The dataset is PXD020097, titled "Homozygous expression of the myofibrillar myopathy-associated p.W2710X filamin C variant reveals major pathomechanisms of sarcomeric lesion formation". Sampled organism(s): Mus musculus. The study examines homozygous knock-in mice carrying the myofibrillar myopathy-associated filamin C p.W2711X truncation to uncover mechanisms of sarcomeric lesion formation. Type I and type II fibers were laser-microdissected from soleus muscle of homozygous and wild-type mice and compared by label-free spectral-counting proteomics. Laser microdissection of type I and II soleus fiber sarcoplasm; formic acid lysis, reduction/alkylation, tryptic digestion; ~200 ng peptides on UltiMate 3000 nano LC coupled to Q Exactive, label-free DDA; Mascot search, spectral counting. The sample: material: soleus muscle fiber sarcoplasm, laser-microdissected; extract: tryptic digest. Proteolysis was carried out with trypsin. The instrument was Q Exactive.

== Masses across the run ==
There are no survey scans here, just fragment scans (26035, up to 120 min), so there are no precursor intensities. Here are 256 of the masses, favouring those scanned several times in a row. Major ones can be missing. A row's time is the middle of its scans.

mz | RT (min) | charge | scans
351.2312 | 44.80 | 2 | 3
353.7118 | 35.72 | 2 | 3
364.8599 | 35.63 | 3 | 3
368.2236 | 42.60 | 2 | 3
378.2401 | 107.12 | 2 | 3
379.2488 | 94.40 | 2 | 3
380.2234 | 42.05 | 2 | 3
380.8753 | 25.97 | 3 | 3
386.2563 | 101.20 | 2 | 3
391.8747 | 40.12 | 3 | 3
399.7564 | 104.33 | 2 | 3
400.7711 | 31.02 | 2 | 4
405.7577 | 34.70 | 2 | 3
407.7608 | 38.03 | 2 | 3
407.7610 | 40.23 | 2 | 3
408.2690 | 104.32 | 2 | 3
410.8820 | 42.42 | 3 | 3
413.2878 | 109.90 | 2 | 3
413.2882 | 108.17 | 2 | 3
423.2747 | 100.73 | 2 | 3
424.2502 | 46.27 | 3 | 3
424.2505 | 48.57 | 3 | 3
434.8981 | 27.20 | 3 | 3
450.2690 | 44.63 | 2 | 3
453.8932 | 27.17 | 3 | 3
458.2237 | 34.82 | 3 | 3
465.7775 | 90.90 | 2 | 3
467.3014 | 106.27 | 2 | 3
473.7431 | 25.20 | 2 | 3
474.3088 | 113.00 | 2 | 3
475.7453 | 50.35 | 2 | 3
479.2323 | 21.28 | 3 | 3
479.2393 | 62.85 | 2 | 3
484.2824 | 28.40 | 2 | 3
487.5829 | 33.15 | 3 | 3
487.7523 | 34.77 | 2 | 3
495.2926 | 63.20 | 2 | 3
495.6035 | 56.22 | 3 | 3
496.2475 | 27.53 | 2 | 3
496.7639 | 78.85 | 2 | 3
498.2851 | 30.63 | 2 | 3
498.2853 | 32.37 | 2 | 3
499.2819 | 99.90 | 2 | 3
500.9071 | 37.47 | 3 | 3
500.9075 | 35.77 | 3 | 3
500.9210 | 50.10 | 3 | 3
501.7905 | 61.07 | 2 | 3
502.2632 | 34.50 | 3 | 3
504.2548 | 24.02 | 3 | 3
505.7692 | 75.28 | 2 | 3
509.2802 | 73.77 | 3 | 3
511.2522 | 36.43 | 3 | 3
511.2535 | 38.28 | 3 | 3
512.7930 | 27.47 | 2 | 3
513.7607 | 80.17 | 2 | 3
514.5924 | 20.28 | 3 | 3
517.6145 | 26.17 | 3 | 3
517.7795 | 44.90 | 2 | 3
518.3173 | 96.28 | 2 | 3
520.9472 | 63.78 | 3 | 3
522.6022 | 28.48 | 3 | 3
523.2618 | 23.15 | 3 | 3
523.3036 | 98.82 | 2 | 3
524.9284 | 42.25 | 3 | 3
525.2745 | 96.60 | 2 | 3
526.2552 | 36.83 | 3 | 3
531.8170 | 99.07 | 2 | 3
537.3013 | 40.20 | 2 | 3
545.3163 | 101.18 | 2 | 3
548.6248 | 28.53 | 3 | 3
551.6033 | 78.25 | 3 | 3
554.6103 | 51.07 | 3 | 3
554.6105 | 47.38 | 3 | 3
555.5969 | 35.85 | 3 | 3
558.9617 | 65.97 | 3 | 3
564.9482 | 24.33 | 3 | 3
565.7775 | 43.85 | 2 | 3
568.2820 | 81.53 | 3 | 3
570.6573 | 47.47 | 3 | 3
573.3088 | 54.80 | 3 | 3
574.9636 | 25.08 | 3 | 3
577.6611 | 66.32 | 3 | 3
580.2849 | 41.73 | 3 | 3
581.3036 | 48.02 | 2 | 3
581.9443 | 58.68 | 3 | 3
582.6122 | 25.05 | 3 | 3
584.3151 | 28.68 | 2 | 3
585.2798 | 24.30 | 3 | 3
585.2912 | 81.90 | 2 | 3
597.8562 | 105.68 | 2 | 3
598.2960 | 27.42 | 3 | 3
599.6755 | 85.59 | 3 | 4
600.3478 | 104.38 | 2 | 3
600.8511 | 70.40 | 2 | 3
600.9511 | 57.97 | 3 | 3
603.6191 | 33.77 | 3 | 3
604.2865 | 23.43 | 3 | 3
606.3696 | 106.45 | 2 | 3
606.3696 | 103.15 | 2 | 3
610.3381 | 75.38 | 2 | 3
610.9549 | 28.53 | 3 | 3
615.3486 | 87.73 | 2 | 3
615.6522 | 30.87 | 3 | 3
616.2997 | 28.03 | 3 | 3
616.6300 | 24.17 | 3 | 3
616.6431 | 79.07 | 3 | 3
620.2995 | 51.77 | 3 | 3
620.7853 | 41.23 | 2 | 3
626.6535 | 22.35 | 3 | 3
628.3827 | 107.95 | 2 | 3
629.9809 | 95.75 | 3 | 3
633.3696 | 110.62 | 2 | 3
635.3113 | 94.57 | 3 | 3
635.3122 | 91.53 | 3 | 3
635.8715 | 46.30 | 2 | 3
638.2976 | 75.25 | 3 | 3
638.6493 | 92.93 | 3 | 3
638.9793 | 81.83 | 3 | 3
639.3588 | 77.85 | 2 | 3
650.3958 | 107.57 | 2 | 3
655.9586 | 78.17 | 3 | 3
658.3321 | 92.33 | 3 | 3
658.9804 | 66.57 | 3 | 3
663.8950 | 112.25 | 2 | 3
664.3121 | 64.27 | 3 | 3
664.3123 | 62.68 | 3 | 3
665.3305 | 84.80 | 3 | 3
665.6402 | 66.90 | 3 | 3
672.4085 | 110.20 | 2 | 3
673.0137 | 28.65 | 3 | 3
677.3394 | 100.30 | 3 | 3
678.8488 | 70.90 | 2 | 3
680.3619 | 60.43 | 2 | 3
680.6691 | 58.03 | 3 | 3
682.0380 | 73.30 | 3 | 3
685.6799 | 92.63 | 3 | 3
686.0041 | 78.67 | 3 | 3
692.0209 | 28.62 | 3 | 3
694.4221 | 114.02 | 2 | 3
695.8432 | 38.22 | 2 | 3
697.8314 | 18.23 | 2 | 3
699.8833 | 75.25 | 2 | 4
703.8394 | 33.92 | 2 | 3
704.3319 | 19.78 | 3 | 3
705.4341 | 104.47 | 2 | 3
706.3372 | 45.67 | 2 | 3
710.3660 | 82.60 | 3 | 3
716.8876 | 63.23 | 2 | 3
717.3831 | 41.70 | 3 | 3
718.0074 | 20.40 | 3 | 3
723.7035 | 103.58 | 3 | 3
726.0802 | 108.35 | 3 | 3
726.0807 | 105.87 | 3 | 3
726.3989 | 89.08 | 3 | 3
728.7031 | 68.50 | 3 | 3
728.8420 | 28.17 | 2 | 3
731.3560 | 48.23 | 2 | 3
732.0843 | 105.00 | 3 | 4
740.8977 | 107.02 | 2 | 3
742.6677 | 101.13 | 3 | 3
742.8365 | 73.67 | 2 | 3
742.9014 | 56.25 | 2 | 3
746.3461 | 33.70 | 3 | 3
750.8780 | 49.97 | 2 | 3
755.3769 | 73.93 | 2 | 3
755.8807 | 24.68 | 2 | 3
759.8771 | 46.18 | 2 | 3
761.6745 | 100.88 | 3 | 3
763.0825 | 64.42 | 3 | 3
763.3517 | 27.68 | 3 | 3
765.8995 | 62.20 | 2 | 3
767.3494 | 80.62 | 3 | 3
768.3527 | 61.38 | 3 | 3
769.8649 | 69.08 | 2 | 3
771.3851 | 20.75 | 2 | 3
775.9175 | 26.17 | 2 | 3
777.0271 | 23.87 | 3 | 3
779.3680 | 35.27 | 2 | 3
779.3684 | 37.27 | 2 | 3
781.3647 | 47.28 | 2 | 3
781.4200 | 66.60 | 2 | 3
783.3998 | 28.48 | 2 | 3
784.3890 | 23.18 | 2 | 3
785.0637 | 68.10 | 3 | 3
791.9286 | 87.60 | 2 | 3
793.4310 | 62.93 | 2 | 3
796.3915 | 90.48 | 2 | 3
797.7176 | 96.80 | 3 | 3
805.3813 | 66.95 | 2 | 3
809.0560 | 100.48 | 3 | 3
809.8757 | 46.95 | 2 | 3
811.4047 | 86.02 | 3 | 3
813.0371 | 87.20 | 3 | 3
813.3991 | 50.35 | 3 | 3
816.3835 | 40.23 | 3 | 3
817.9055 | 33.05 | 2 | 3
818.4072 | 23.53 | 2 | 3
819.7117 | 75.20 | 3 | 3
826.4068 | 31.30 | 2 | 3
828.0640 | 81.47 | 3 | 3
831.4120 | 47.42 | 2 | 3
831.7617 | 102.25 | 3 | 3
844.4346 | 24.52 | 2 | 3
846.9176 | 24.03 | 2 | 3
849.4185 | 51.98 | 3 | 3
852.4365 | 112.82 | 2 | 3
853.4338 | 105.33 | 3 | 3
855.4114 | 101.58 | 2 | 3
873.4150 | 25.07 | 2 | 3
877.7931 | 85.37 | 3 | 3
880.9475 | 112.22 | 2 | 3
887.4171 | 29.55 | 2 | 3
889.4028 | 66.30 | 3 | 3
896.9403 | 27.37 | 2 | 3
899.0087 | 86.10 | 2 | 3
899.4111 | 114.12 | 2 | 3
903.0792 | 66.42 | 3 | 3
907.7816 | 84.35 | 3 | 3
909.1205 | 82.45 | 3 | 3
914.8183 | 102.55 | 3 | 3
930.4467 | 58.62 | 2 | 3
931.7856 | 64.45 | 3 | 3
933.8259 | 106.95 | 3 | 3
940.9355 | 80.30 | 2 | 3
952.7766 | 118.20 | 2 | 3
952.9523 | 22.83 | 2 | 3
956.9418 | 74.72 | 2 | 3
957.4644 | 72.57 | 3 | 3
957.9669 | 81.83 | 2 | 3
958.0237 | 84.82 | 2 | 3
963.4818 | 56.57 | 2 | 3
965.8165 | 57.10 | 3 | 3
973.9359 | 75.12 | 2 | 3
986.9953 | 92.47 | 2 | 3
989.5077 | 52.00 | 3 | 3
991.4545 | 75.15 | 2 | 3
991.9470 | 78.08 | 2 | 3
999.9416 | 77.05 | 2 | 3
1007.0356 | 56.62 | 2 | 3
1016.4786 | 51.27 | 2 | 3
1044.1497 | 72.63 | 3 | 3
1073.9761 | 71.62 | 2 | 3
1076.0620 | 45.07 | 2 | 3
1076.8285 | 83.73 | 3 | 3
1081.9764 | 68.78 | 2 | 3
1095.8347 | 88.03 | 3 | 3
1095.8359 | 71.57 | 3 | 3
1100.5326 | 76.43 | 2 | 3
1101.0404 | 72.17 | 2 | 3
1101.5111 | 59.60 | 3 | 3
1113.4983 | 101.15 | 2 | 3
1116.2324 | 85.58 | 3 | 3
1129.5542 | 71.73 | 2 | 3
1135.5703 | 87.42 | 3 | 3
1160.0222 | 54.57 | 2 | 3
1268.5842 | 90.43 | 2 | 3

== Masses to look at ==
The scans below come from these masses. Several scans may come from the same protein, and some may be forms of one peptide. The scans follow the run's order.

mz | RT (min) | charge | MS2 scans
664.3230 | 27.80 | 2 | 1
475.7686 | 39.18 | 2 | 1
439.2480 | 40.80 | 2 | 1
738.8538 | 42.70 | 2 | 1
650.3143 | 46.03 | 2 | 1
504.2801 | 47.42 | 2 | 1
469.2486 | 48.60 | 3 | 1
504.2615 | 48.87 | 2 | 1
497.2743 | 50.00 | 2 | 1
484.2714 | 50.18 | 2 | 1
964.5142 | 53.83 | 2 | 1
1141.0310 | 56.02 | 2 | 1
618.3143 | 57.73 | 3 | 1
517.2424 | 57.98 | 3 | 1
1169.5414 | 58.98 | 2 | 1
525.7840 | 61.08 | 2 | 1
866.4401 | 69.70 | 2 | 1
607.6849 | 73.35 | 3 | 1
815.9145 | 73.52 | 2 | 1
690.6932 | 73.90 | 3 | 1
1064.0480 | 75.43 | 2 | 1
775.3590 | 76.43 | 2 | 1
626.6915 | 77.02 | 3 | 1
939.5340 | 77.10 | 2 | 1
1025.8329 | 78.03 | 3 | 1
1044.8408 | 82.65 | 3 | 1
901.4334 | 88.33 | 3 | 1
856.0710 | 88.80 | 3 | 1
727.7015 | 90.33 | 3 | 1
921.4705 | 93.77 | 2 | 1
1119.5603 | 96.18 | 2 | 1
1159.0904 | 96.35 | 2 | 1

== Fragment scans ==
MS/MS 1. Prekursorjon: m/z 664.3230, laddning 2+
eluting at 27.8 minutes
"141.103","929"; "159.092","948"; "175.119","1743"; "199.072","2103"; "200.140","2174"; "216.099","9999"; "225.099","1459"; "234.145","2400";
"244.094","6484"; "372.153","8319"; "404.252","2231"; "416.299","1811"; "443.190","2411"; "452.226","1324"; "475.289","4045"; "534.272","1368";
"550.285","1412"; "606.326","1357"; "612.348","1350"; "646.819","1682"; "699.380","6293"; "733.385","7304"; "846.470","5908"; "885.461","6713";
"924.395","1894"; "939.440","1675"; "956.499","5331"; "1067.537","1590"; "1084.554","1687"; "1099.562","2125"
Peak assignments: y2 234.145, y4 404.252, y5 475.289, y6 612.348, y7 699.380, y8 885.461, y9 956.499, y10 1084.554, b2 244.094, b3 372.153, b4 443.190, b8 924.395, y10-NH3 1067.537, y10-NH3^2 534.272, a2 216.099, internal SH 225.099, imm W 159.092
Possible peptides:
1. (cam)-GEQAWSHAGISK (leaning)
2. GE(cam)QAWSHAGISK (doubtful)

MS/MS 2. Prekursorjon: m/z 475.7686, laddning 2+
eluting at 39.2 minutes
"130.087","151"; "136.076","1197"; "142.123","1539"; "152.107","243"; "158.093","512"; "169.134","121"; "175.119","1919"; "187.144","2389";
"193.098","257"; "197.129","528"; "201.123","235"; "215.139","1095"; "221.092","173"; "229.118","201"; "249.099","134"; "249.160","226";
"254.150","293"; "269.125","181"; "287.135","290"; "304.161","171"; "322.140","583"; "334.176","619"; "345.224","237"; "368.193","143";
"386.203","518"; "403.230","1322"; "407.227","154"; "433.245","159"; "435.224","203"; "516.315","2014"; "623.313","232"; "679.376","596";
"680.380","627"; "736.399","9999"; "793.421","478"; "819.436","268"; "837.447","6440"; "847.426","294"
Peak assignments: y1 175.119, y2 304.161, y3 403.230, y4 516.315, y5 679.376, y6 736.399, y7 837.447, b2 215.139, b4 435.224, y1-NH3 158.093, y2-NH3 287.135, y3-NH3 386.203, y7-H2O 819.436, b2-H2O 197.129, b3-H2O 254.150, a2 187.144, a4 407.227, internal GY-CO 193.098, internal VE-CO 201.123, internal GY 221.092, internal VE 229.118, internal TGY 322.140, internal GYI 334.176, internal GYIV 433.245, imm Y 136.076
Possible peptides:
1. ITGYIVER (confident)

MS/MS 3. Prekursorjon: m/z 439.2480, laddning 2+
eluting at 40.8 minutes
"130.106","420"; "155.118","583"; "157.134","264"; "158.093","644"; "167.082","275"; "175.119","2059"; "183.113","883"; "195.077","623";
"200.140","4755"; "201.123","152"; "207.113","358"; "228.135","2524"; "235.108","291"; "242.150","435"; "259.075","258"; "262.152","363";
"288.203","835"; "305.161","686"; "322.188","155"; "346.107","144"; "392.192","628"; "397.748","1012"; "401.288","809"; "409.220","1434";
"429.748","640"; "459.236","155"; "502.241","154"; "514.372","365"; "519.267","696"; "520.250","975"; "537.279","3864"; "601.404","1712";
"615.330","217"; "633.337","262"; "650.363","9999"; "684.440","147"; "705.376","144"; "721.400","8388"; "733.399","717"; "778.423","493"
Peak assignments: y1 175.119, y2 322.188, y3 409.220, y4 537.279, y5 650.363, y6 721.400, b2 228.135, y1-NH3 158.093, y2-NH3 305.161, y3-NH3 392.192, y4-H2O 519.267, y4-NH3 520.250, y5-NH3 633.337, a2 200.140, internal SF-CO 207.113, internal SF 235.108, internal IQ 242.150
Possible peptides:
1. (cam)-VAIQSFR (leaning)

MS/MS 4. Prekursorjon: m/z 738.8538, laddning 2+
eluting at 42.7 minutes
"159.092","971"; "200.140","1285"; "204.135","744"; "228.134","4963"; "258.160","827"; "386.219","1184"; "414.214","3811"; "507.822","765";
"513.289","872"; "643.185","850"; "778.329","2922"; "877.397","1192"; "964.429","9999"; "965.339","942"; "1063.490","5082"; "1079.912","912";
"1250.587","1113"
Peak assignments: y6 778.329, y7 877.397, y8 964.429, y9 1063.490, b2 228.134, b3 414.214, b4 513.289, a2 200.140, a3 386.219, imm W 159.092
Possible peptides:
1. K(fo)AWVSVTNNC(cam)NR (tentative)

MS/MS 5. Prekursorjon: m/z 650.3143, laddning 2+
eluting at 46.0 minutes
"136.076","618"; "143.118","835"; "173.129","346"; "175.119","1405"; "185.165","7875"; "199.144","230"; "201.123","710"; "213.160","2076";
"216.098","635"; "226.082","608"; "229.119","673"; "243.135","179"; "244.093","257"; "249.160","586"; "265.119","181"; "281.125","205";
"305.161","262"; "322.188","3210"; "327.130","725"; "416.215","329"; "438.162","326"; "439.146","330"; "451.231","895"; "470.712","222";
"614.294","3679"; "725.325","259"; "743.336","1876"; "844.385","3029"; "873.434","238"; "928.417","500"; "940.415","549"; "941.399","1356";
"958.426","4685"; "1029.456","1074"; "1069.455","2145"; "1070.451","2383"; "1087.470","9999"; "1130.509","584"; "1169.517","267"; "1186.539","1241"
Peak assignments: y1 175.119, y2 322.188, y3 451.231, y4 614.294, y5 743.336, y6 844.385, y7 958.426, y8 1087.470, y9 1186.539, b2 213.160, y2-NH3 305.161, y5-H2O 725.325, y7-H2O 940.415, y7-NH3 941.399, y7-H2O^2 470.712, y8-H2O 1069.455, y8-NH3 1070.451, y9-NH3 1169.517, a2 185.165, internal VE-CO 201.123, internal NT 216.098, internal EN-H2O 226.082, internal VE 229.119, internal EN 244.093, imm Y 136.076
Possible peptides:
1. LVENTEYEFR (confident)

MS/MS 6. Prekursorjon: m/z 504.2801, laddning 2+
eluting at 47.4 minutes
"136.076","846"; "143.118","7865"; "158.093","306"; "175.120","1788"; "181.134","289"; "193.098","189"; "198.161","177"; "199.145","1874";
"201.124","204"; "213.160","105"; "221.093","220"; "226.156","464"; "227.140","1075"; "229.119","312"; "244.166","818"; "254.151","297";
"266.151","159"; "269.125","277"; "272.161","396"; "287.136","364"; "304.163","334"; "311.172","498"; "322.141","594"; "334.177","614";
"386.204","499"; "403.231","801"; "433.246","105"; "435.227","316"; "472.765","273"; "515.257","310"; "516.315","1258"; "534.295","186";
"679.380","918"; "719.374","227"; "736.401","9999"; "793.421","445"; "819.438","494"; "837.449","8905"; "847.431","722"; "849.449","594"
Relative to scan 2, this peptide measures about 57.02 Da heavier. Recurring here: scan 2's y1, y2, y3, y4, y5, y6 and y7. Moved by the same mass: scan 2's b2 to 272.161.
Peak assignments: y1 175.120, y2 304.163, y3 403.231, y4 516.315, y5 679.380, y6 736.401, y7 837.449, b2 272.161, y1-NH3 158.093, y2-NH3 287.136, y3-NH3 386.204, y6-NH3 719.374, y7-H2O 819.438, b2-H2O 254.151, b3-H2O 311.172, a1 143.118, a2 244.166, internal GY-CO 193.098, internal VE-CO 201.124, internal IV 213.160, internal GY 221.093, internal VE 229.119, internal TGY 322.141, internal GYI 334.177, internal GYIV 433.246, internal TGYI 435.227, imm Y 136.076
Possible peptides:
1. (cam)-ITGYIVER (fairly confident)

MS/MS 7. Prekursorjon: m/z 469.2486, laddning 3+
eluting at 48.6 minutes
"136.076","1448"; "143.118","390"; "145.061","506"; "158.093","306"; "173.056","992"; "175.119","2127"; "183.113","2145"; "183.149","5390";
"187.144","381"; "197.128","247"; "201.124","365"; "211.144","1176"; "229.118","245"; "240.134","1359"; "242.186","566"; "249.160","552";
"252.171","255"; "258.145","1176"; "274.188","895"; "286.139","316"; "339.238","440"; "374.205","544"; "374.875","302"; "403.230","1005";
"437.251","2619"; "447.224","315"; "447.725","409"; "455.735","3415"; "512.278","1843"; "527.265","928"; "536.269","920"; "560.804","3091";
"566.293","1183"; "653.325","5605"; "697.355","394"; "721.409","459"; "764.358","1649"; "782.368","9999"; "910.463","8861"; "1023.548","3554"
Peak assignments: y1 175.119, y2 274.188, y3 437.251, y4 566.293, y5 653.325, y6 782.368, y7 910.463, y7^2 455.735, y8 1023.548, y8^2 512.278, y9^2 560.804, y9^3 374.205, b2 173.056, b3 286.139, y1-NH3 158.093, y6-H2O 764.358, y7-NH3^2 447.224, a2 145.061, a3 258.145, internal LP-CO 183.149, internal LP 211.144, internal LK 242.186, internal PLK 339.238, imm Y 136.076
Possible peptides:
1. DGLPLKESEYVR (confident)

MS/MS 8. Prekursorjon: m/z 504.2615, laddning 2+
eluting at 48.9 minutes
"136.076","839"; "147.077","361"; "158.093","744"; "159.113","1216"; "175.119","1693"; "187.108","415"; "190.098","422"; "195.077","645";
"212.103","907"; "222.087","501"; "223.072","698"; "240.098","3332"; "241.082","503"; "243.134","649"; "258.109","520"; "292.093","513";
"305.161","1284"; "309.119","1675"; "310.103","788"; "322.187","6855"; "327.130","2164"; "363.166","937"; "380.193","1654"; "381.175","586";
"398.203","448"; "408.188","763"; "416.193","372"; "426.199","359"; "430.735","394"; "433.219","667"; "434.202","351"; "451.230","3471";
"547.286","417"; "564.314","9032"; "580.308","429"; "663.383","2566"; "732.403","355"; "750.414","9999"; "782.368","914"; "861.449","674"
Peak assignments: y1 175.119, y2 322.187, y3 451.230, y4 564.314, y5 663.383, y6 750.414, b2 258.109, y1-NH3 158.093, y2-NH3 305.161, y3-H2O 433.219, y3-NH3 434.202, y4-NH3 547.286, y6-H2O 732.403, y7-NH3 861.449, y7-H2O^2 430.735, b2-H2O 240.098, b2-NH3 241.082, b3-H2O 327.130, b4-H2O 426.199, internal SV-CO 159.113, internal SV 187.108, internal LE 243.134
Possible peptides:
1. EQSVLEFR (confident)

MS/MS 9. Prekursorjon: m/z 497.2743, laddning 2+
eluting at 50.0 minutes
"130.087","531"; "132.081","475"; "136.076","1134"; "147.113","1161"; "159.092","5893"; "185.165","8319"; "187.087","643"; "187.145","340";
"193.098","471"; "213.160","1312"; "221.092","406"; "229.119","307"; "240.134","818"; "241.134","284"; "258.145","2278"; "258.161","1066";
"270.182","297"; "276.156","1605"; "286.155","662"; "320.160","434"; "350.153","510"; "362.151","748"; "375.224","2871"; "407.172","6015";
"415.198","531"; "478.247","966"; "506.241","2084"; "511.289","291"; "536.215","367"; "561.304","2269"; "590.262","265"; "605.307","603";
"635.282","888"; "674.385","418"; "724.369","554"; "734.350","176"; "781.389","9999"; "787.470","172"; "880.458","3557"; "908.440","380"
Peak assignments: y1 147.113, y2 276.156, y3 375.224, y4 561.304, y5 724.369, y6 781.389, y7 880.458, b2 213.160, b3 270.182, y1-NH3 130.087, y2-H2O 258.145, a2 185.165, internal GY-CO 193.098, internal GY 221.092, internal VE 229.119, internal WV-CO 258.161, internal WV 286.155, internal VGY 320.160, internal YW 350.153, internal GYW 407.172, internal WVE 415.198, internal VGYW 506.241, imm Y 136.076, imm W 159.092
Possible peptides:
1. IVGYWVEK (confident)

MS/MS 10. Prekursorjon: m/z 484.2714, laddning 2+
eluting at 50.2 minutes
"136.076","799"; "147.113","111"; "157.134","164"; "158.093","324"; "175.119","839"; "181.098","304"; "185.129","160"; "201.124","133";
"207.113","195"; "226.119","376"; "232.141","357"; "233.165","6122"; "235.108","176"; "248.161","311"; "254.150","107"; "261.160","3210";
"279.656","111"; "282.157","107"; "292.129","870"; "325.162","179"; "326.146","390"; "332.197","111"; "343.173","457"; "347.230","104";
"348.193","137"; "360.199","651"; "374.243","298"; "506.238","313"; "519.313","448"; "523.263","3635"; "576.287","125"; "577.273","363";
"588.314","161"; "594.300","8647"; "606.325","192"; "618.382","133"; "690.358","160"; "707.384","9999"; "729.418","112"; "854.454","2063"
Peak assignments: y1 175.119, y2 232.141, y3 360.199, y4 523.263, y5 594.300, y6 707.384, y7 854.454, b2 261.160, b3 374.243, y1-NH3 158.093, y3-NH3 343.173, y4-NH3 506.238, y5-NH3 577.273, y6-NH3 690.358, a2 233.165, internal IA-CO 157.134, internal IA 185.129, internal AY-CO 207.113, internal AY 235.108, internal YQ 292.129, internal FIA 332.197, internal IAY 348.193, imm Y 136.076
Possible peptides:
1. LFIAYQGR (confident)

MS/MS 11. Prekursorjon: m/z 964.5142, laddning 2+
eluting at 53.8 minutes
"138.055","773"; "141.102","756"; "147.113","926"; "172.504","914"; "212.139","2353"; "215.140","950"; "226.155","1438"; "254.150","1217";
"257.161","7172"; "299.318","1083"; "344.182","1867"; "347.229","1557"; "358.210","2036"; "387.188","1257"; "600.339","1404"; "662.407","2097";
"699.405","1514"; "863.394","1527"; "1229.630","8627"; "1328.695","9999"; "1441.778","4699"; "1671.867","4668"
Peak assignments: y1 147.113, y3 347.229, y6 662.407, y11 1229.630, y12 1328.695, y13 1441.778, y15 1671.867, b2 257.161, b3 358.210, b5 600.339, b6 699.405, internal TL 215.140, internal TEI 344.182
Possible peptides:
1. (cam)-AKTEIVSTDYTTTLTVK (tentative)
2. AK(cam)TEIVSTDYTTTLTVK (doubtful)

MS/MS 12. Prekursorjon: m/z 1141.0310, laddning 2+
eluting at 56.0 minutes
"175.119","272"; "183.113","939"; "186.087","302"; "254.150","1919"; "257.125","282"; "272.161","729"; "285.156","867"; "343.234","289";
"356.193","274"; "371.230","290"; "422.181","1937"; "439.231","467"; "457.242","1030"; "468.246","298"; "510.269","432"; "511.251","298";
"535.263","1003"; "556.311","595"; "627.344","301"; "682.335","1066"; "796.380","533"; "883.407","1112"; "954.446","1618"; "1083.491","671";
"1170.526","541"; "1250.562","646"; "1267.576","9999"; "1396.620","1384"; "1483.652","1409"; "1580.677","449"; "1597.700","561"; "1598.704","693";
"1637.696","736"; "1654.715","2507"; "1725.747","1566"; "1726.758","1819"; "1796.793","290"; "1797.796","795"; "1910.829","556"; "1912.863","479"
Peak assignments: y1 175.119, y3 422.181, y4 535.263, y5 682.335, y6 796.380, y7 883.407, y8 954.446, y9 1083.491, y10 1170.526, y11 1267.576, y12 1396.620, y13 1483.652, y14 1597.700, y15 1654.715, y16 1725.747, y17 1796.793, y18 1910.829, b3 272.161, b4 371.230, b6 556.311, b7 627.344, y11-NH3 1250.562, y14-NH3 1580.677, y15-NH3 1637.696, b2-H2O 183.113, b3-H2O 254.150, b5-NH3 468.246, a4 343.234, internal NA 186.087, internal NAA 257.125, internal AVN 285.156, internal AVNA 356.193, y14 13C 1598.704, y16 13C 1726.758
Possible peptides:
1. VTAVNAAGNSEPSEASNFISC(cam)R (confident)

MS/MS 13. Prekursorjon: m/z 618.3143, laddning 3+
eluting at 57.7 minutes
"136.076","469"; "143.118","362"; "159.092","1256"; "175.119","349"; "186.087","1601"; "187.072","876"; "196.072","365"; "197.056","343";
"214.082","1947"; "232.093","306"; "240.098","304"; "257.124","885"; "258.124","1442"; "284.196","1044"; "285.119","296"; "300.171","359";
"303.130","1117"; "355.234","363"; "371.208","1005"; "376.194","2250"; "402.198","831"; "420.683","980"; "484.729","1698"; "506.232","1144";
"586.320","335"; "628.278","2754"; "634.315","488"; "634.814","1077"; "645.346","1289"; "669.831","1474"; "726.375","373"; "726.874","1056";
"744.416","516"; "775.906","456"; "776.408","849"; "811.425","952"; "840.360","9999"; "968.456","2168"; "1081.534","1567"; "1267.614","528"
Peak assignments: y1 175.119, y4 376.194, y6 628.278, y8 840.360, y8^2 420.683, y9 968.456, y9^2 484.729, y10 1081.534, y11 1267.614, y11^2 634.315, y12^2 669.831, y13^2 726.375, y14^2 775.906, y15^2 811.425, b2 232.093, b3 303.130, b4 402.198, b6 586.320, b2-H2O 214.082, b3-H2O 285.119, internal AW 258.124, internal AVL 284.196, internal WL 300.171, internal AVLA 355.234, internal LAW 371.208, imm W 159.092, y14^2 13C 776.408
Possible peptides:
1. (cam)-SSAVLAWLKPDHDGGSR (leaning)

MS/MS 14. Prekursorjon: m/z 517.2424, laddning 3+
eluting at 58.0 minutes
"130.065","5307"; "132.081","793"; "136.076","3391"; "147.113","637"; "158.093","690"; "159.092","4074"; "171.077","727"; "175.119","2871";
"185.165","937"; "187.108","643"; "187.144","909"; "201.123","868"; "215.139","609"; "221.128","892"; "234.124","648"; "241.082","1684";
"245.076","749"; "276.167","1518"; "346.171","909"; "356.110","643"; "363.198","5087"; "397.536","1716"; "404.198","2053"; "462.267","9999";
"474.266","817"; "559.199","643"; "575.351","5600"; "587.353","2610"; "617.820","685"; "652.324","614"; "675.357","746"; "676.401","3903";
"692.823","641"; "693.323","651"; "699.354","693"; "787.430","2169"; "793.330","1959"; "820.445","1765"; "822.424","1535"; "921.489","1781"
Peak assignments: y1 175.119, y2 276.167, y3 363.198, y4 462.267, y5 575.351, y6 676.401, b5 559.199, y3-NH3 346.171, a2 158.093, internal VS 187.108, internal TI-CO 187.144, internal TI 215.139, internal DE 245.076, imm W 159.092
Possible peptides:
1. QGDEEEWTIVSTR (confident)

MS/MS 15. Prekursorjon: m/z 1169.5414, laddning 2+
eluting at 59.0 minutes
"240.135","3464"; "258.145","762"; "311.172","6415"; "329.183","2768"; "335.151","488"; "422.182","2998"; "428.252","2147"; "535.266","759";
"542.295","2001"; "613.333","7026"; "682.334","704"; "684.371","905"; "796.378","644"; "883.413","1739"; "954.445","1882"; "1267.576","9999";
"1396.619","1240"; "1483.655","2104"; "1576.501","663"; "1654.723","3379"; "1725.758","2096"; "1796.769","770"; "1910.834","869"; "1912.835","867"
Compared with scan 12, the neutral mass is about 57.02 Da heavier. Recurring here: scan 12's y7, y8, y11, y12, y13, y15, y16 and y18. Shifted by that mass: scan 12's b3 to 329.183, b4 to 428.252, b6 to 613.333, b7 to 684.371.
Peak assignments: y2 335.151, y3 422.182, y4 535.266, y5 682.334, y6 796.378, y7 883.413, y8 954.445, y11 1267.576, y12 1396.619, y13 1483.655, y15 1654.723, y16 1725.758, y18 1910.834, b2 258.145, b3 329.183, b4 428.252, b5 542.295, b6 613.333, b7 684.371, b2-H2O 240.135, b3-H2O 311.172
Possible peptides:
1. (cam)-VTAVNAAGNSEPSEASNFISC(cam)R (leaning)

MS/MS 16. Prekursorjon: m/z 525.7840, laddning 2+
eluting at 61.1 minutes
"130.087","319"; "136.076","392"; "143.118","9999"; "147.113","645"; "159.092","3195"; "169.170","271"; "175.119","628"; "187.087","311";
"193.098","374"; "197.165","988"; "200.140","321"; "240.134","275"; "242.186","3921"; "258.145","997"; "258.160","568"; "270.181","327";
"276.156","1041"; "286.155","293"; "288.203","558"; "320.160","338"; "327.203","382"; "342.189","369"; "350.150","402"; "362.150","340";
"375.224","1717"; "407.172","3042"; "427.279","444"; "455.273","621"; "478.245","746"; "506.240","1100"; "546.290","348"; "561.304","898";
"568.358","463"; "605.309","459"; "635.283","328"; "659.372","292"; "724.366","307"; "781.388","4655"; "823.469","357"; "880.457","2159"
Relative to scan 9, the neutral mass is about 57.02 Da heavier. The peaks in common include that scan's y1, y2, y3, y4, y5, y6 and y7. Shifted by that mass: that scan's b2 to 270.181, b3 to 327.203.
Peak assignments: y1 147.113, y2 276.156, y3 375.224, y4 561.304, y5 724.366, y6 781.388, y7 880.457, b2 270.181, b3 327.203, y1-NH3 130.087, y2-H2O 258.145, a1 143.118, a2 242.186, internal WV-CO 258.160, internal WV 286.155, internal VGY 320.160, internal YW 350.150, internal GYW 407.172, internal VGYW 506.240, imm Y 136.076, imm W 159.092
Possible peptides:
1. (cam)-IVGYWVEK (fairly confident)

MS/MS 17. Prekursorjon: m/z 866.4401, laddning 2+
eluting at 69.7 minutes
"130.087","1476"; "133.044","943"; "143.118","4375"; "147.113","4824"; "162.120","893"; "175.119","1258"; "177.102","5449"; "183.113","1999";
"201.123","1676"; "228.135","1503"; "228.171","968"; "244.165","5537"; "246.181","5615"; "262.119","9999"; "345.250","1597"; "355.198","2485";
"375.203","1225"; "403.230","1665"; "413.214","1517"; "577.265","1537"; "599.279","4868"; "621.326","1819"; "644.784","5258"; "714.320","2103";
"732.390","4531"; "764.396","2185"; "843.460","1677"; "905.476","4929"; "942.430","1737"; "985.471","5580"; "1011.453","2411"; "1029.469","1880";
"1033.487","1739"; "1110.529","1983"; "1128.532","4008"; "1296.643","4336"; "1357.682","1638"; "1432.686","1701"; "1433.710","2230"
Peak assignments: y1 147.113, y2 246.181, y3 345.250, y8 905.476, y12 1357.682, y14^2 764.396, b2 262.119, b3 375.203, b5 577.265, b6 714.320, b8 942.430, b9 1029.469, b10 1128.532, b11^2 644.784, y1-NH3 130.087, y2-H2O 228.171, b9-H2O 1011.453, b10-H2O 1110.529, a1 177.102, internal IS-H2O 183.113, internal IS 201.123, imm C(cam) 133.044
Possible peptides:
1. (cam)-FGISDHIDSVC(cam)VVVK (fairly confident)

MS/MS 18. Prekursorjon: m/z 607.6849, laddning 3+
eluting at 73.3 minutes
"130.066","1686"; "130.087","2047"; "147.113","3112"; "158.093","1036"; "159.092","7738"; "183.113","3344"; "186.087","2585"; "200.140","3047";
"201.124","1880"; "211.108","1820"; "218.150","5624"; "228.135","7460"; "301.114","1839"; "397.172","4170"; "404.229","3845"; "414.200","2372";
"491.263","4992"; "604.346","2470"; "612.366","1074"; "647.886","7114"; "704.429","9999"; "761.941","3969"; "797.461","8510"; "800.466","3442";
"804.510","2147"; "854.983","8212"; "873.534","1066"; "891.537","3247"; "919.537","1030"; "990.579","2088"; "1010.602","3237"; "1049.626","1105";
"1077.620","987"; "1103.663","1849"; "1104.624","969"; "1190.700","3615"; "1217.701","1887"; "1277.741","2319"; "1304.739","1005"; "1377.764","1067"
Peak assignments: y1 147.113, y2 218.150, y3 404.229, y4 491.263, y5 604.346, y7 800.466, y9 1010.602, y11^2 612.366, y12^2 647.886, y13^2 704.429, y14^2 761.941, y15^2 797.461, b2 228.135, b4 414.200, b12 1217.701, y1-NH3 130.087, y2-NH3 201.124, y12-NH3 1277.741, b2-NH3 211.108, b4-NH3 397.172, a2 200.140, internal NA-CO 158.093, internal NA 186.087, internal NAD 301.114, imm W 159.092
Possible peptides:
1. INADIAGRPLPVISWAK (confident)

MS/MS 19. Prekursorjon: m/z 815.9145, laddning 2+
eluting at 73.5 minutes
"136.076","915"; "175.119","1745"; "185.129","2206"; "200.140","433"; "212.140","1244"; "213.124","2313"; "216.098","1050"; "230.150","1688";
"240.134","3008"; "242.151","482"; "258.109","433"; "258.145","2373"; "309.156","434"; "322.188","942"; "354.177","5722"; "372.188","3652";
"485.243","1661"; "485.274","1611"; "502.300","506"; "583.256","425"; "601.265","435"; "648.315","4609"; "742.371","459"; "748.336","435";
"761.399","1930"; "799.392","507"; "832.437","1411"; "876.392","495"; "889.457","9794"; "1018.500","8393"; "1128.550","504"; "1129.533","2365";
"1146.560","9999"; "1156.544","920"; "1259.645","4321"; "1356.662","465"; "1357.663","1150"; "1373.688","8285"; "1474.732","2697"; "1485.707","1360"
Peak assignments: y1 175.119, y2 322.188, y4 648.315, y5 761.399, y6 832.437, y7 889.457, y8 1018.500, y10 1259.645, y11 1373.688, y12 1474.732, b2 258.145, b3 372.188, b4 485.274, b6 742.371, b7 799.392, y11-NH3 1356.662, b2-H2O 240.134, b3-H2O 354.177, a2 230.150, internal AI 185.129, internal TN 216.098, internal LQ 242.151, internal QE 258.109, imm Y 136.076
Possible peptides:
1. (cam)-VTNLQEGAIYYFR (fairly confident)

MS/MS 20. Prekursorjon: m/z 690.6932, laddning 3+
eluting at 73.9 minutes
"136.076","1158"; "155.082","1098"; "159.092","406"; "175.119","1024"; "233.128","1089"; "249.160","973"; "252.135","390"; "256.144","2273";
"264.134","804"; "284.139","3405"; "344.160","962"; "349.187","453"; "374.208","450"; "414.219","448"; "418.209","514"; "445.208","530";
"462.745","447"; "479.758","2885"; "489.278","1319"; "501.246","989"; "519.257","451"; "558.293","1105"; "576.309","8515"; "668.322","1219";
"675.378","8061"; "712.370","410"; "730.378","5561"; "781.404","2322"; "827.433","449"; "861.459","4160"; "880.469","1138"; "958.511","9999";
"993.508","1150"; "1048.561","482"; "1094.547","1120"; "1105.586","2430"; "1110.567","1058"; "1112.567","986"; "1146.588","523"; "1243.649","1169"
Peak assignments: y1 175.119, y4 489.278, y6 675.378, y7 861.459, y8 958.511, y8^2 479.758, y10 1146.588, y11 1243.649, b3 374.208, b5 576.309, b7 730.378, b8 827.433, b11 1112.567, b5-H2O 558.293, b7-H2O 712.370, b10-H2O 993.508, b11-H2O 1094.547, internal PG 155.082, internal PGP 252.135, internal PW-CO 256.144, internal PW 284.139, internal PGPP 349.187, imm Y 136.076, imm W 159.092
Possible peptides:
1. LPYTTPGPPSTPWVSNVTR (confident)

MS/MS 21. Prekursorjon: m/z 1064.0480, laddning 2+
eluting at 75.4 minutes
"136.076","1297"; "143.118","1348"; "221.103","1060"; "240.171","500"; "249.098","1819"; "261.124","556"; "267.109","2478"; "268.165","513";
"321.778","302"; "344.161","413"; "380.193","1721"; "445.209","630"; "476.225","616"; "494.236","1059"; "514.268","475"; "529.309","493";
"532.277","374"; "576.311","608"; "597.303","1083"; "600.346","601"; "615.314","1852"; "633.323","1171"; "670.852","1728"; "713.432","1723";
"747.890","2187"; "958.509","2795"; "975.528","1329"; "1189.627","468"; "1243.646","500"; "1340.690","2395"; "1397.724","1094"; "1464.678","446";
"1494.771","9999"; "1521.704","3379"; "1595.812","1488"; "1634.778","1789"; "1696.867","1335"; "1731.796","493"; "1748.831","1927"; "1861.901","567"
Against scan 20, this peptide measures about 57.02 Da heavier. Recurring here: that scan's y8 and y11. Moved by the same mass: that scan's b5 to 633.323.
Peak assignments: y5 576.311, y8 958.509, y11 1243.646, y12 1340.690, y12^2 670.852, y13 1397.724, y14 1494.771, y14^2 747.890, y15 1595.812, y16 1696.867, b2 268.165, b4 532.277, b5 633.323, b4-H2O 514.268, b5-H2O 615.314, a1 143.118, a2 240.171, internal PY 261.124, imm Y 136.076
Possible peptides:
1. (cam)-LPYTTPGPPSTPWVSNVTR (leaning)

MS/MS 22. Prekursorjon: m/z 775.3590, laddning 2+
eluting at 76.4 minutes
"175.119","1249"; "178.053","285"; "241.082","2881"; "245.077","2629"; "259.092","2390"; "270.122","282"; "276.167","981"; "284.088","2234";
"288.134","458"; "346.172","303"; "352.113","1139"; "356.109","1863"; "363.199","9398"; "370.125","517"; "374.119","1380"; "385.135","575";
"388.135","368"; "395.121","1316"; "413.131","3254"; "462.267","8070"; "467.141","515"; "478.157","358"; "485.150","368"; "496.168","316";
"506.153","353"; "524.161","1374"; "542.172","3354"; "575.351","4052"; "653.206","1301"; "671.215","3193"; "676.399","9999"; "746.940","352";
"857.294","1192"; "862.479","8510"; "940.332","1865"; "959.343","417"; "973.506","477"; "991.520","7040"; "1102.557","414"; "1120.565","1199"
Same neutral mass as scan 14, in a different charge state, but 18 min later. The peaks in common include scan 14's y1, y2, y3, y4, y5 and y6.
Peak assignments: y1 175.119, y2 276.167, y3 363.199, y4 462.267, y5 575.351, y6 676.399, y7 862.479, y8 991.520, y9 1120.565, y3-NH3 346.172, y8-H2O 973.506, y9-H2O 1102.557, b3-NH3 284.088, b4-NH3 413.131, b5-NH3 542.172, b6-NH3 671.215, b7-NH3 857.294, internal EE-H2O 241.082, internal DE 245.077, internal EE 259.092, internal WT-H2O 270.122, internal WT 288.134, internal DEE-H2O 356.109, internal EEE-H2O 370.125, internal DEE 374.119, internal EEE 388.135
Possible peptides:
1. QGDEEEWTIVSTR (confident)

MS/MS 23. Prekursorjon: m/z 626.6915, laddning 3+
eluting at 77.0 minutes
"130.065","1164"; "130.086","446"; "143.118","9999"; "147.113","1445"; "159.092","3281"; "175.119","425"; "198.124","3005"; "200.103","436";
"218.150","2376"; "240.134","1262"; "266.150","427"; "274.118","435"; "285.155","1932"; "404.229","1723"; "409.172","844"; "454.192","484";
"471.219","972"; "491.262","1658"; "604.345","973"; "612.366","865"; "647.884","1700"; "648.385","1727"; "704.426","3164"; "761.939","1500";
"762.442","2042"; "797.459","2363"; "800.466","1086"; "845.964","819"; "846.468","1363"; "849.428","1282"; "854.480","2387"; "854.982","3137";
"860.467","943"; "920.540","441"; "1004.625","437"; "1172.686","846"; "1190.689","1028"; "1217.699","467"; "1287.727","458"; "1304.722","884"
Relative to scan 18, the neutral mass is about 57.02 Da heavier. Recurring here: that scan's y4, y5, y7, y11^2, y12^2, y13^2, y14^2 and y15^2. Shifted by that mass: that scan's b2 to 285.155, b4 to 471.219.
Peak assignments: y1 147.113, y2 218.150, y3 404.229, y4 491.262, y5 604.345, y7 800.466, y11^2 612.366, y12^2 647.884, y13^2 704.426, y14^2 761.939, y15^2 797.459, y16^2 854.480, b2 285.155, b4 471.219, y1-NH3 130.086, y16-NH3^2 845.964, b4-NH3 454.192, a1 143.118, internal SW 274.118, imm W 159.092, y12^2 13C 648.385, y14^2 13C 762.442, y16-NH3^2 13C 846.468, y16^2 13C 854.982
Possible peptides:
1. (cam)-INADIAGRPLPVISWAK (fairly confident)

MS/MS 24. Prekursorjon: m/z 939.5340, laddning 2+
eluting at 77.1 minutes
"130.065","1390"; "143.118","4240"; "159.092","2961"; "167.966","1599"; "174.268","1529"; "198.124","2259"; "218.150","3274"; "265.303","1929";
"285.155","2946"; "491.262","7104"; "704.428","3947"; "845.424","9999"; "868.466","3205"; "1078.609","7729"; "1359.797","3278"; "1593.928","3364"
Peak assignments: y2 218.150, y4 491.262, y13^2 704.428, y15 1593.928, b2 285.155, b8 868.466, b10 1078.609, a1 143.118, imm W 159.092
Possible peptides:
1. (cam)-INADIAGRPLPVISWAK (doubtful)

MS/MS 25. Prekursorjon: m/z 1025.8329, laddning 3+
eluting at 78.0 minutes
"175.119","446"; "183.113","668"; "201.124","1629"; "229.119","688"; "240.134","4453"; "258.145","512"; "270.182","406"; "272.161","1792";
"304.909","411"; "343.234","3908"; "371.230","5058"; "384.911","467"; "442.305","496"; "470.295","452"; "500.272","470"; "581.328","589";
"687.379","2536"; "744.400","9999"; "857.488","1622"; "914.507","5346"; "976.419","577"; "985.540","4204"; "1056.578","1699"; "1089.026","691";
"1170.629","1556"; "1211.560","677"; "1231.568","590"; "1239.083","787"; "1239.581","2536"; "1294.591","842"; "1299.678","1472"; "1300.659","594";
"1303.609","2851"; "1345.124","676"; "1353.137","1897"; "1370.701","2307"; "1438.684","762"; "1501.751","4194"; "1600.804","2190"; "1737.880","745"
Peak assignments: y1 175.119, y7 687.379, y8 744.400, y9 857.488, y10 914.507, y11 985.540, y12 1056.578, y13 1170.629, y14 1299.678, y15 1370.701, y16 1501.751, y17 1600.804, y18 1737.880, y21^2 1089.026, y24^2 1239.083, y25^2 1303.609, y26^2 1353.137, b2 201.124, b3 258.145, b4 371.230, b5 470.295, y25-H2O^2 1294.591, b2-H2O 183.113, b3-H2O 240.134, b6-H2O 581.328, a4 343.234, a5 442.305, internal VE 229.119, internal GLV 270.182, internal TGL 272.161
Possible peptides:
1. VTGLVEGNEYEFHVMAENAAGIGPASGISR (confident)

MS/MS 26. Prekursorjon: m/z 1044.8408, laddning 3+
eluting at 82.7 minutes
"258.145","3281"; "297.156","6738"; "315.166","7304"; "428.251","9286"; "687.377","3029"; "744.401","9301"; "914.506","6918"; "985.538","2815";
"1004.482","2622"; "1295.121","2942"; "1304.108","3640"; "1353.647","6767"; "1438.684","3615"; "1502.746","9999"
Peak assignments: y7 687.377, y8 744.401, y10 914.506, y11 985.538, b2 258.145, b3 315.166, b4 428.251, b3-H2O 297.156
Possible peptides:
1. (cam)-VTGLVEGNEYEFHVMAENAAGIGPASGISR (tentative)

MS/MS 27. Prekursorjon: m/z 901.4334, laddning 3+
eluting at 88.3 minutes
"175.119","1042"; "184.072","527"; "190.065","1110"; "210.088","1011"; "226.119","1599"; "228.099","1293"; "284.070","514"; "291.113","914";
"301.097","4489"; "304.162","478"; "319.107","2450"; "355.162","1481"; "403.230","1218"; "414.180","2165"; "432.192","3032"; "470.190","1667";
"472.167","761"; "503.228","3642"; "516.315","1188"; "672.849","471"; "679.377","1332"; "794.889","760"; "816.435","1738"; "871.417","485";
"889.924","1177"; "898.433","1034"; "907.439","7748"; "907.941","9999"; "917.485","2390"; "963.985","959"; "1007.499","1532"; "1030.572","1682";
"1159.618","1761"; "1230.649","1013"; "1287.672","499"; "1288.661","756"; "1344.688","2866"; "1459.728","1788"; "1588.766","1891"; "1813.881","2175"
Peak assignments: y1 175.119, y2 304.162, y3 403.230, y4 516.315, y5 679.377, y6 816.435, y7 917.485, y8 1030.572, y9 1159.618, y10 1230.649, y11 1287.672, y12 1344.688, y12^2 672.849, y13 1459.728, y14 1588.766, y14^2 794.889, y16 1813.881, y16^2 907.439, y17^2 963.985, y18^2 1007.499, b2 319.107, b3 432.192, b4 503.228, y16-H2O^2 898.433, b2-H2O 301.097, b3-H2O 414.180, b7-H2O 871.417, a1 190.065, a2 291.113, internal PQ 226.119, internal PQE 355.162, internal PQED 470.190, y16^2 13C 907.941
Possible peptides:
1. (cam)-C(cam)TLAWSLPQEDGGAEITHYIVER (leaning)

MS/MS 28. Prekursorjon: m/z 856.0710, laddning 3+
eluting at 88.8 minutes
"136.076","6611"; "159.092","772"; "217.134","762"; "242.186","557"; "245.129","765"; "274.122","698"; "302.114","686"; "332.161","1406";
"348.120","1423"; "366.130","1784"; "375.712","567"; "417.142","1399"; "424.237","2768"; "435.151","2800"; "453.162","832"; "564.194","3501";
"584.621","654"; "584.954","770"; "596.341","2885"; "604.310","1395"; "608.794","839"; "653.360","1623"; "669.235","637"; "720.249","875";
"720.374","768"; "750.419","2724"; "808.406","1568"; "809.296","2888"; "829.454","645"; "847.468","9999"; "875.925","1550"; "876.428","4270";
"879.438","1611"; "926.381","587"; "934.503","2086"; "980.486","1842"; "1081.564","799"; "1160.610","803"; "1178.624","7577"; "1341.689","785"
Peak assignments: y6 596.341, y7 653.360, y8 750.419, y8^2 375.712, y9 847.468, y9^2 424.237, y10 934.503, y11 1081.564, y12 1178.624, y13 1341.689, b3 366.130, b4 453.162, b6 669.235, b9 926.381, y9-H2O 829.454, y12-H2O 1160.610, b3-H2O 348.120, b4-H2O 435.151, b5-H2O 564.194, b8-H2O 809.296, internal PF-CO 217.134, internal PF 245.129, internal PFS 332.161, imm Y 136.076
Possible peptides:
1. (fo)-SSYSESSAVVAEYPFSPPGPPGTPK (fairly confident)

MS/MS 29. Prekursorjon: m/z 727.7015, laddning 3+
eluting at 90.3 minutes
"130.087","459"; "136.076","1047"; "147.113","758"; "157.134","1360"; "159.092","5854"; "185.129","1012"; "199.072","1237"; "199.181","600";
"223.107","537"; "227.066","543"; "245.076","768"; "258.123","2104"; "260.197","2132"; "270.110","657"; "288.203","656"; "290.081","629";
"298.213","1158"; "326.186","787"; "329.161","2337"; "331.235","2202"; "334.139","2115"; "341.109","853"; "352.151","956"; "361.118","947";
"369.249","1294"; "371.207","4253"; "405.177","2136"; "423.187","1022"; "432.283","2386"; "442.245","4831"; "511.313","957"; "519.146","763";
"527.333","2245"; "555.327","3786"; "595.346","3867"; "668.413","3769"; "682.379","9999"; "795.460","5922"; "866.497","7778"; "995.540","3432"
Peak assignments: y1 147.113, y2 260.197, y3 331.235, y4 432.283, y5 595.346, y6 682.379, y7 795.460, y8 866.497, y9 995.540, b2 185.129, b3 371.207, b4 442.245, b5 555.327, b6 668.413, y1-NH3 130.087, a2 157.134, a5 527.333, internal ED-H2O 227.066, internal ED 245.076, internal AW 258.123, internal C(cam)E 290.081, internal ALI 298.213, internal AWA 329.161, internal SYT-H2O 334.139, internal SYT 352.151, internal C(cam)EA 361.118, internal SYTA 423.187, imm Y 136.076, imm W 159.092
Possible peptides:
1. LAWALIEDNC(cam)EALSYTAIK (confident)

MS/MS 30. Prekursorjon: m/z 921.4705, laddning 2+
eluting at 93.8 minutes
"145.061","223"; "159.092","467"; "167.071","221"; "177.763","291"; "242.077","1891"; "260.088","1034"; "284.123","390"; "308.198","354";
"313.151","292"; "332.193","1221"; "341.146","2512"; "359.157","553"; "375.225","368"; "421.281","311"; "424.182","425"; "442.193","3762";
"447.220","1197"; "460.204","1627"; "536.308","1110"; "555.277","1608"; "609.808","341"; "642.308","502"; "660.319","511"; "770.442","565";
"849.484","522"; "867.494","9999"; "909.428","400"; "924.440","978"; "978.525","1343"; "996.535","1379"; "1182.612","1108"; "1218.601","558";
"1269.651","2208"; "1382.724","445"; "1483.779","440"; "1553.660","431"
Peak assignments: y4 332.193, y5 447.220, y8 770.442, y9 867.494, y10 996.535, y11 1182.612, y12 1269.651, y13 1382.724, y14 1483.779, b2 260.088, b3 359.157, b4 460.204, b6 660.319, y9-H2O 849.484, y10-H2O 978.525, b2-H2O 242.077, b3-H2O 341.146, b4-H2O 442.193, b5-H2O 555.277, b6-H2O 642.308, a1 145.061, internal PPL 308.198, internal PPLI 421.281, internal PPLID 536.308, imm W 159.092
Possible peptides:
1. (cam)-DSVTLSWEPPLIDGGAK (leaning)

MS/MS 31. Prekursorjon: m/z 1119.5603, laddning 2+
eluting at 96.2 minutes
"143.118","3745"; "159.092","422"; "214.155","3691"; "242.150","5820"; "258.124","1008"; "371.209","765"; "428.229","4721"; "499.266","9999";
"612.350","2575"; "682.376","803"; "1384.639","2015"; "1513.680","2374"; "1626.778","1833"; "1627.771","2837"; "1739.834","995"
Peak assignments: y6 682.376, y12 1384.639, y13 1513.680, y14 1626.778, y15 1739.834, b2 242.150, b3 428.229, b4 499.266, b5 612.350, a1 143.118, a2 214.155, internal AW 258.124, internal WAL 371.209, imm W 159.092, y14 13C 1627.771
Possible peptides:
1. (cam)-LAWALIEDNC(cam)EALSYTAIK (tentative)

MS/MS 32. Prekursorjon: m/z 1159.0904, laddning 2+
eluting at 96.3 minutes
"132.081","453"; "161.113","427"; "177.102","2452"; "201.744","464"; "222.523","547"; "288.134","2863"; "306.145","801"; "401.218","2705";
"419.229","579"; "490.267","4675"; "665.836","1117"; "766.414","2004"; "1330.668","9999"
Peak assignments: y6 766.414, y12 1330.668, y12^2 665.836, b2 306.145, b3 419.229, b4 490.267, b2-H2O 288.134, b3-H2O 401.218, a1 177.102
Possible peptides:
1. (cam)-FTLAVSPVDPPGTPDYIDVTR (doubtful)

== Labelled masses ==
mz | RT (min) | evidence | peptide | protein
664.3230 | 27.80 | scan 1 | (cam)-GEQAWSHAGISK (uncertain) | Ttn, if the peptide is right
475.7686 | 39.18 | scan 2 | ITGYIVER | Ttn
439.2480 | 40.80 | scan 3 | (cam)-VAIQSFR (uncertain) | Ttn, if the peptide is right
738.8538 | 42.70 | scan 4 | K(fo)AWVSVTNNC(cam)NR (only a guess) | Ttn, if the peptide is right
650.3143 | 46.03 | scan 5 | LVENTEYEFR | Ttn
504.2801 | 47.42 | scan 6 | (cam)-ITGYIVER | Ttn
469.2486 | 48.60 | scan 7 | DGLPLKESEYVR | Ttn
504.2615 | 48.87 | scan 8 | EQSVLEFR | Ttn
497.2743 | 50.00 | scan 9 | IVGYWVEK | Ttn
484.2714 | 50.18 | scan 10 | LFIAYQGR | Ttn
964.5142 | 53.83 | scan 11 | (cam)-AKTEIVSTDYTTTLTVK (uncertain) | Ttn, if the peptide is right
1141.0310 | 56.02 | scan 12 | VTAVNAAGNSEPSEASNFISC(cam)R | Ttn
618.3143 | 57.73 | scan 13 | (cam)-SSAVLAWLKPDHDGGSR (uncertain) | Ttn, if the peptide is right
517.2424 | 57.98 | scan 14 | QGDEEEWTIVSTR | Ttn
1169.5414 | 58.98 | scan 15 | (cam)-VTAVNAAGNSEPSEASNFISC(cam)R (uncertain) | Ttn, if the peptide is right
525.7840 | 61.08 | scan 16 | (cam)-IVGYWVEK | Ttn
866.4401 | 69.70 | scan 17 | (cam)-FGISDHIDSVC(cam)VVVK | Ttn
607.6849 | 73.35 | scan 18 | INADIAGRPLPVISWAK | Ttn
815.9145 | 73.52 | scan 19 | (cam)-VTNLQEGAIYYFR | Ttn
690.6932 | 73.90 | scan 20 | LPYTTPGPPSTPWVSNVTR | Ttn
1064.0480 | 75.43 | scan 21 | (cam)-LPYTTPGPPSTPWVSNVTR (uncertain) | Ttn, if the peptide is right
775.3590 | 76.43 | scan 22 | QGDEEEWTIVSTR | Ttn
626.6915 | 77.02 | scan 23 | (cam)-INADIAGRPLPVISWAK | Ttn
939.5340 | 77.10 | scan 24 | (cam)-INADIAGRPLPVISWAK (only a guess) | Ttn, if the peptide is right
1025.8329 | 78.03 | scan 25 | VTGLVEGNEYEFHVMAENAAGIGPASGISR | Ttn
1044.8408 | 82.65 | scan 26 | (cam)-VTGLVEGNEYEFHVMAENAAGIGPASGISR (only a guess) | Ttn, if the peptide is right
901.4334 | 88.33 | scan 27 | (cam)-C(cam)TLAWSLPQEDGGAEITHYIVER (uncertain) | Ttn, if the peptide is right
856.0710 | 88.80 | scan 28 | (fo)-SSYSESSAVVAEYPFSPPGPPGTPK | Ttn
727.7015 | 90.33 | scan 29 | LAWALIEDNC(cam)EALSYTAIK | Ttn
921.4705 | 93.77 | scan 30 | (cam)-DSVTLSWEPPLIDGGAK (uncertain) | Ttn, if the peptide is right
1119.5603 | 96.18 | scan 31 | (cam)-LAWALIEDNC(cam)EALSYTAIK (only a guess) | Ttn, if the peptide is right
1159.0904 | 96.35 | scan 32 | (cam)-FTLAVSPVDPPGTPDYIDVTR (only a guess) | Ttn, if the peptide is right

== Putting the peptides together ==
- Scans 2, 5, 6, 7, 8, 9, 10, 12, 14, 16, 17, 18, 19, 20, 22, 23, 25, 28 and 29: 15 peptides of Titin (Ttn, A2ASS6). These scans cover residues 27359-27383, 27505-27512, 27598-27614, 28127-28139, 28439-28472, 28996-29008, 29316-29323, 29389-29400, 29886-29904, 30003-30032, 30166-30173, 30397-30406, 30661-30668 and 31104-31125 of its 35213 residues. Scans 1, 3, 4, 11, 13, 15, 21, 24, 26, 27, 30, 31 and 32 may belong here too.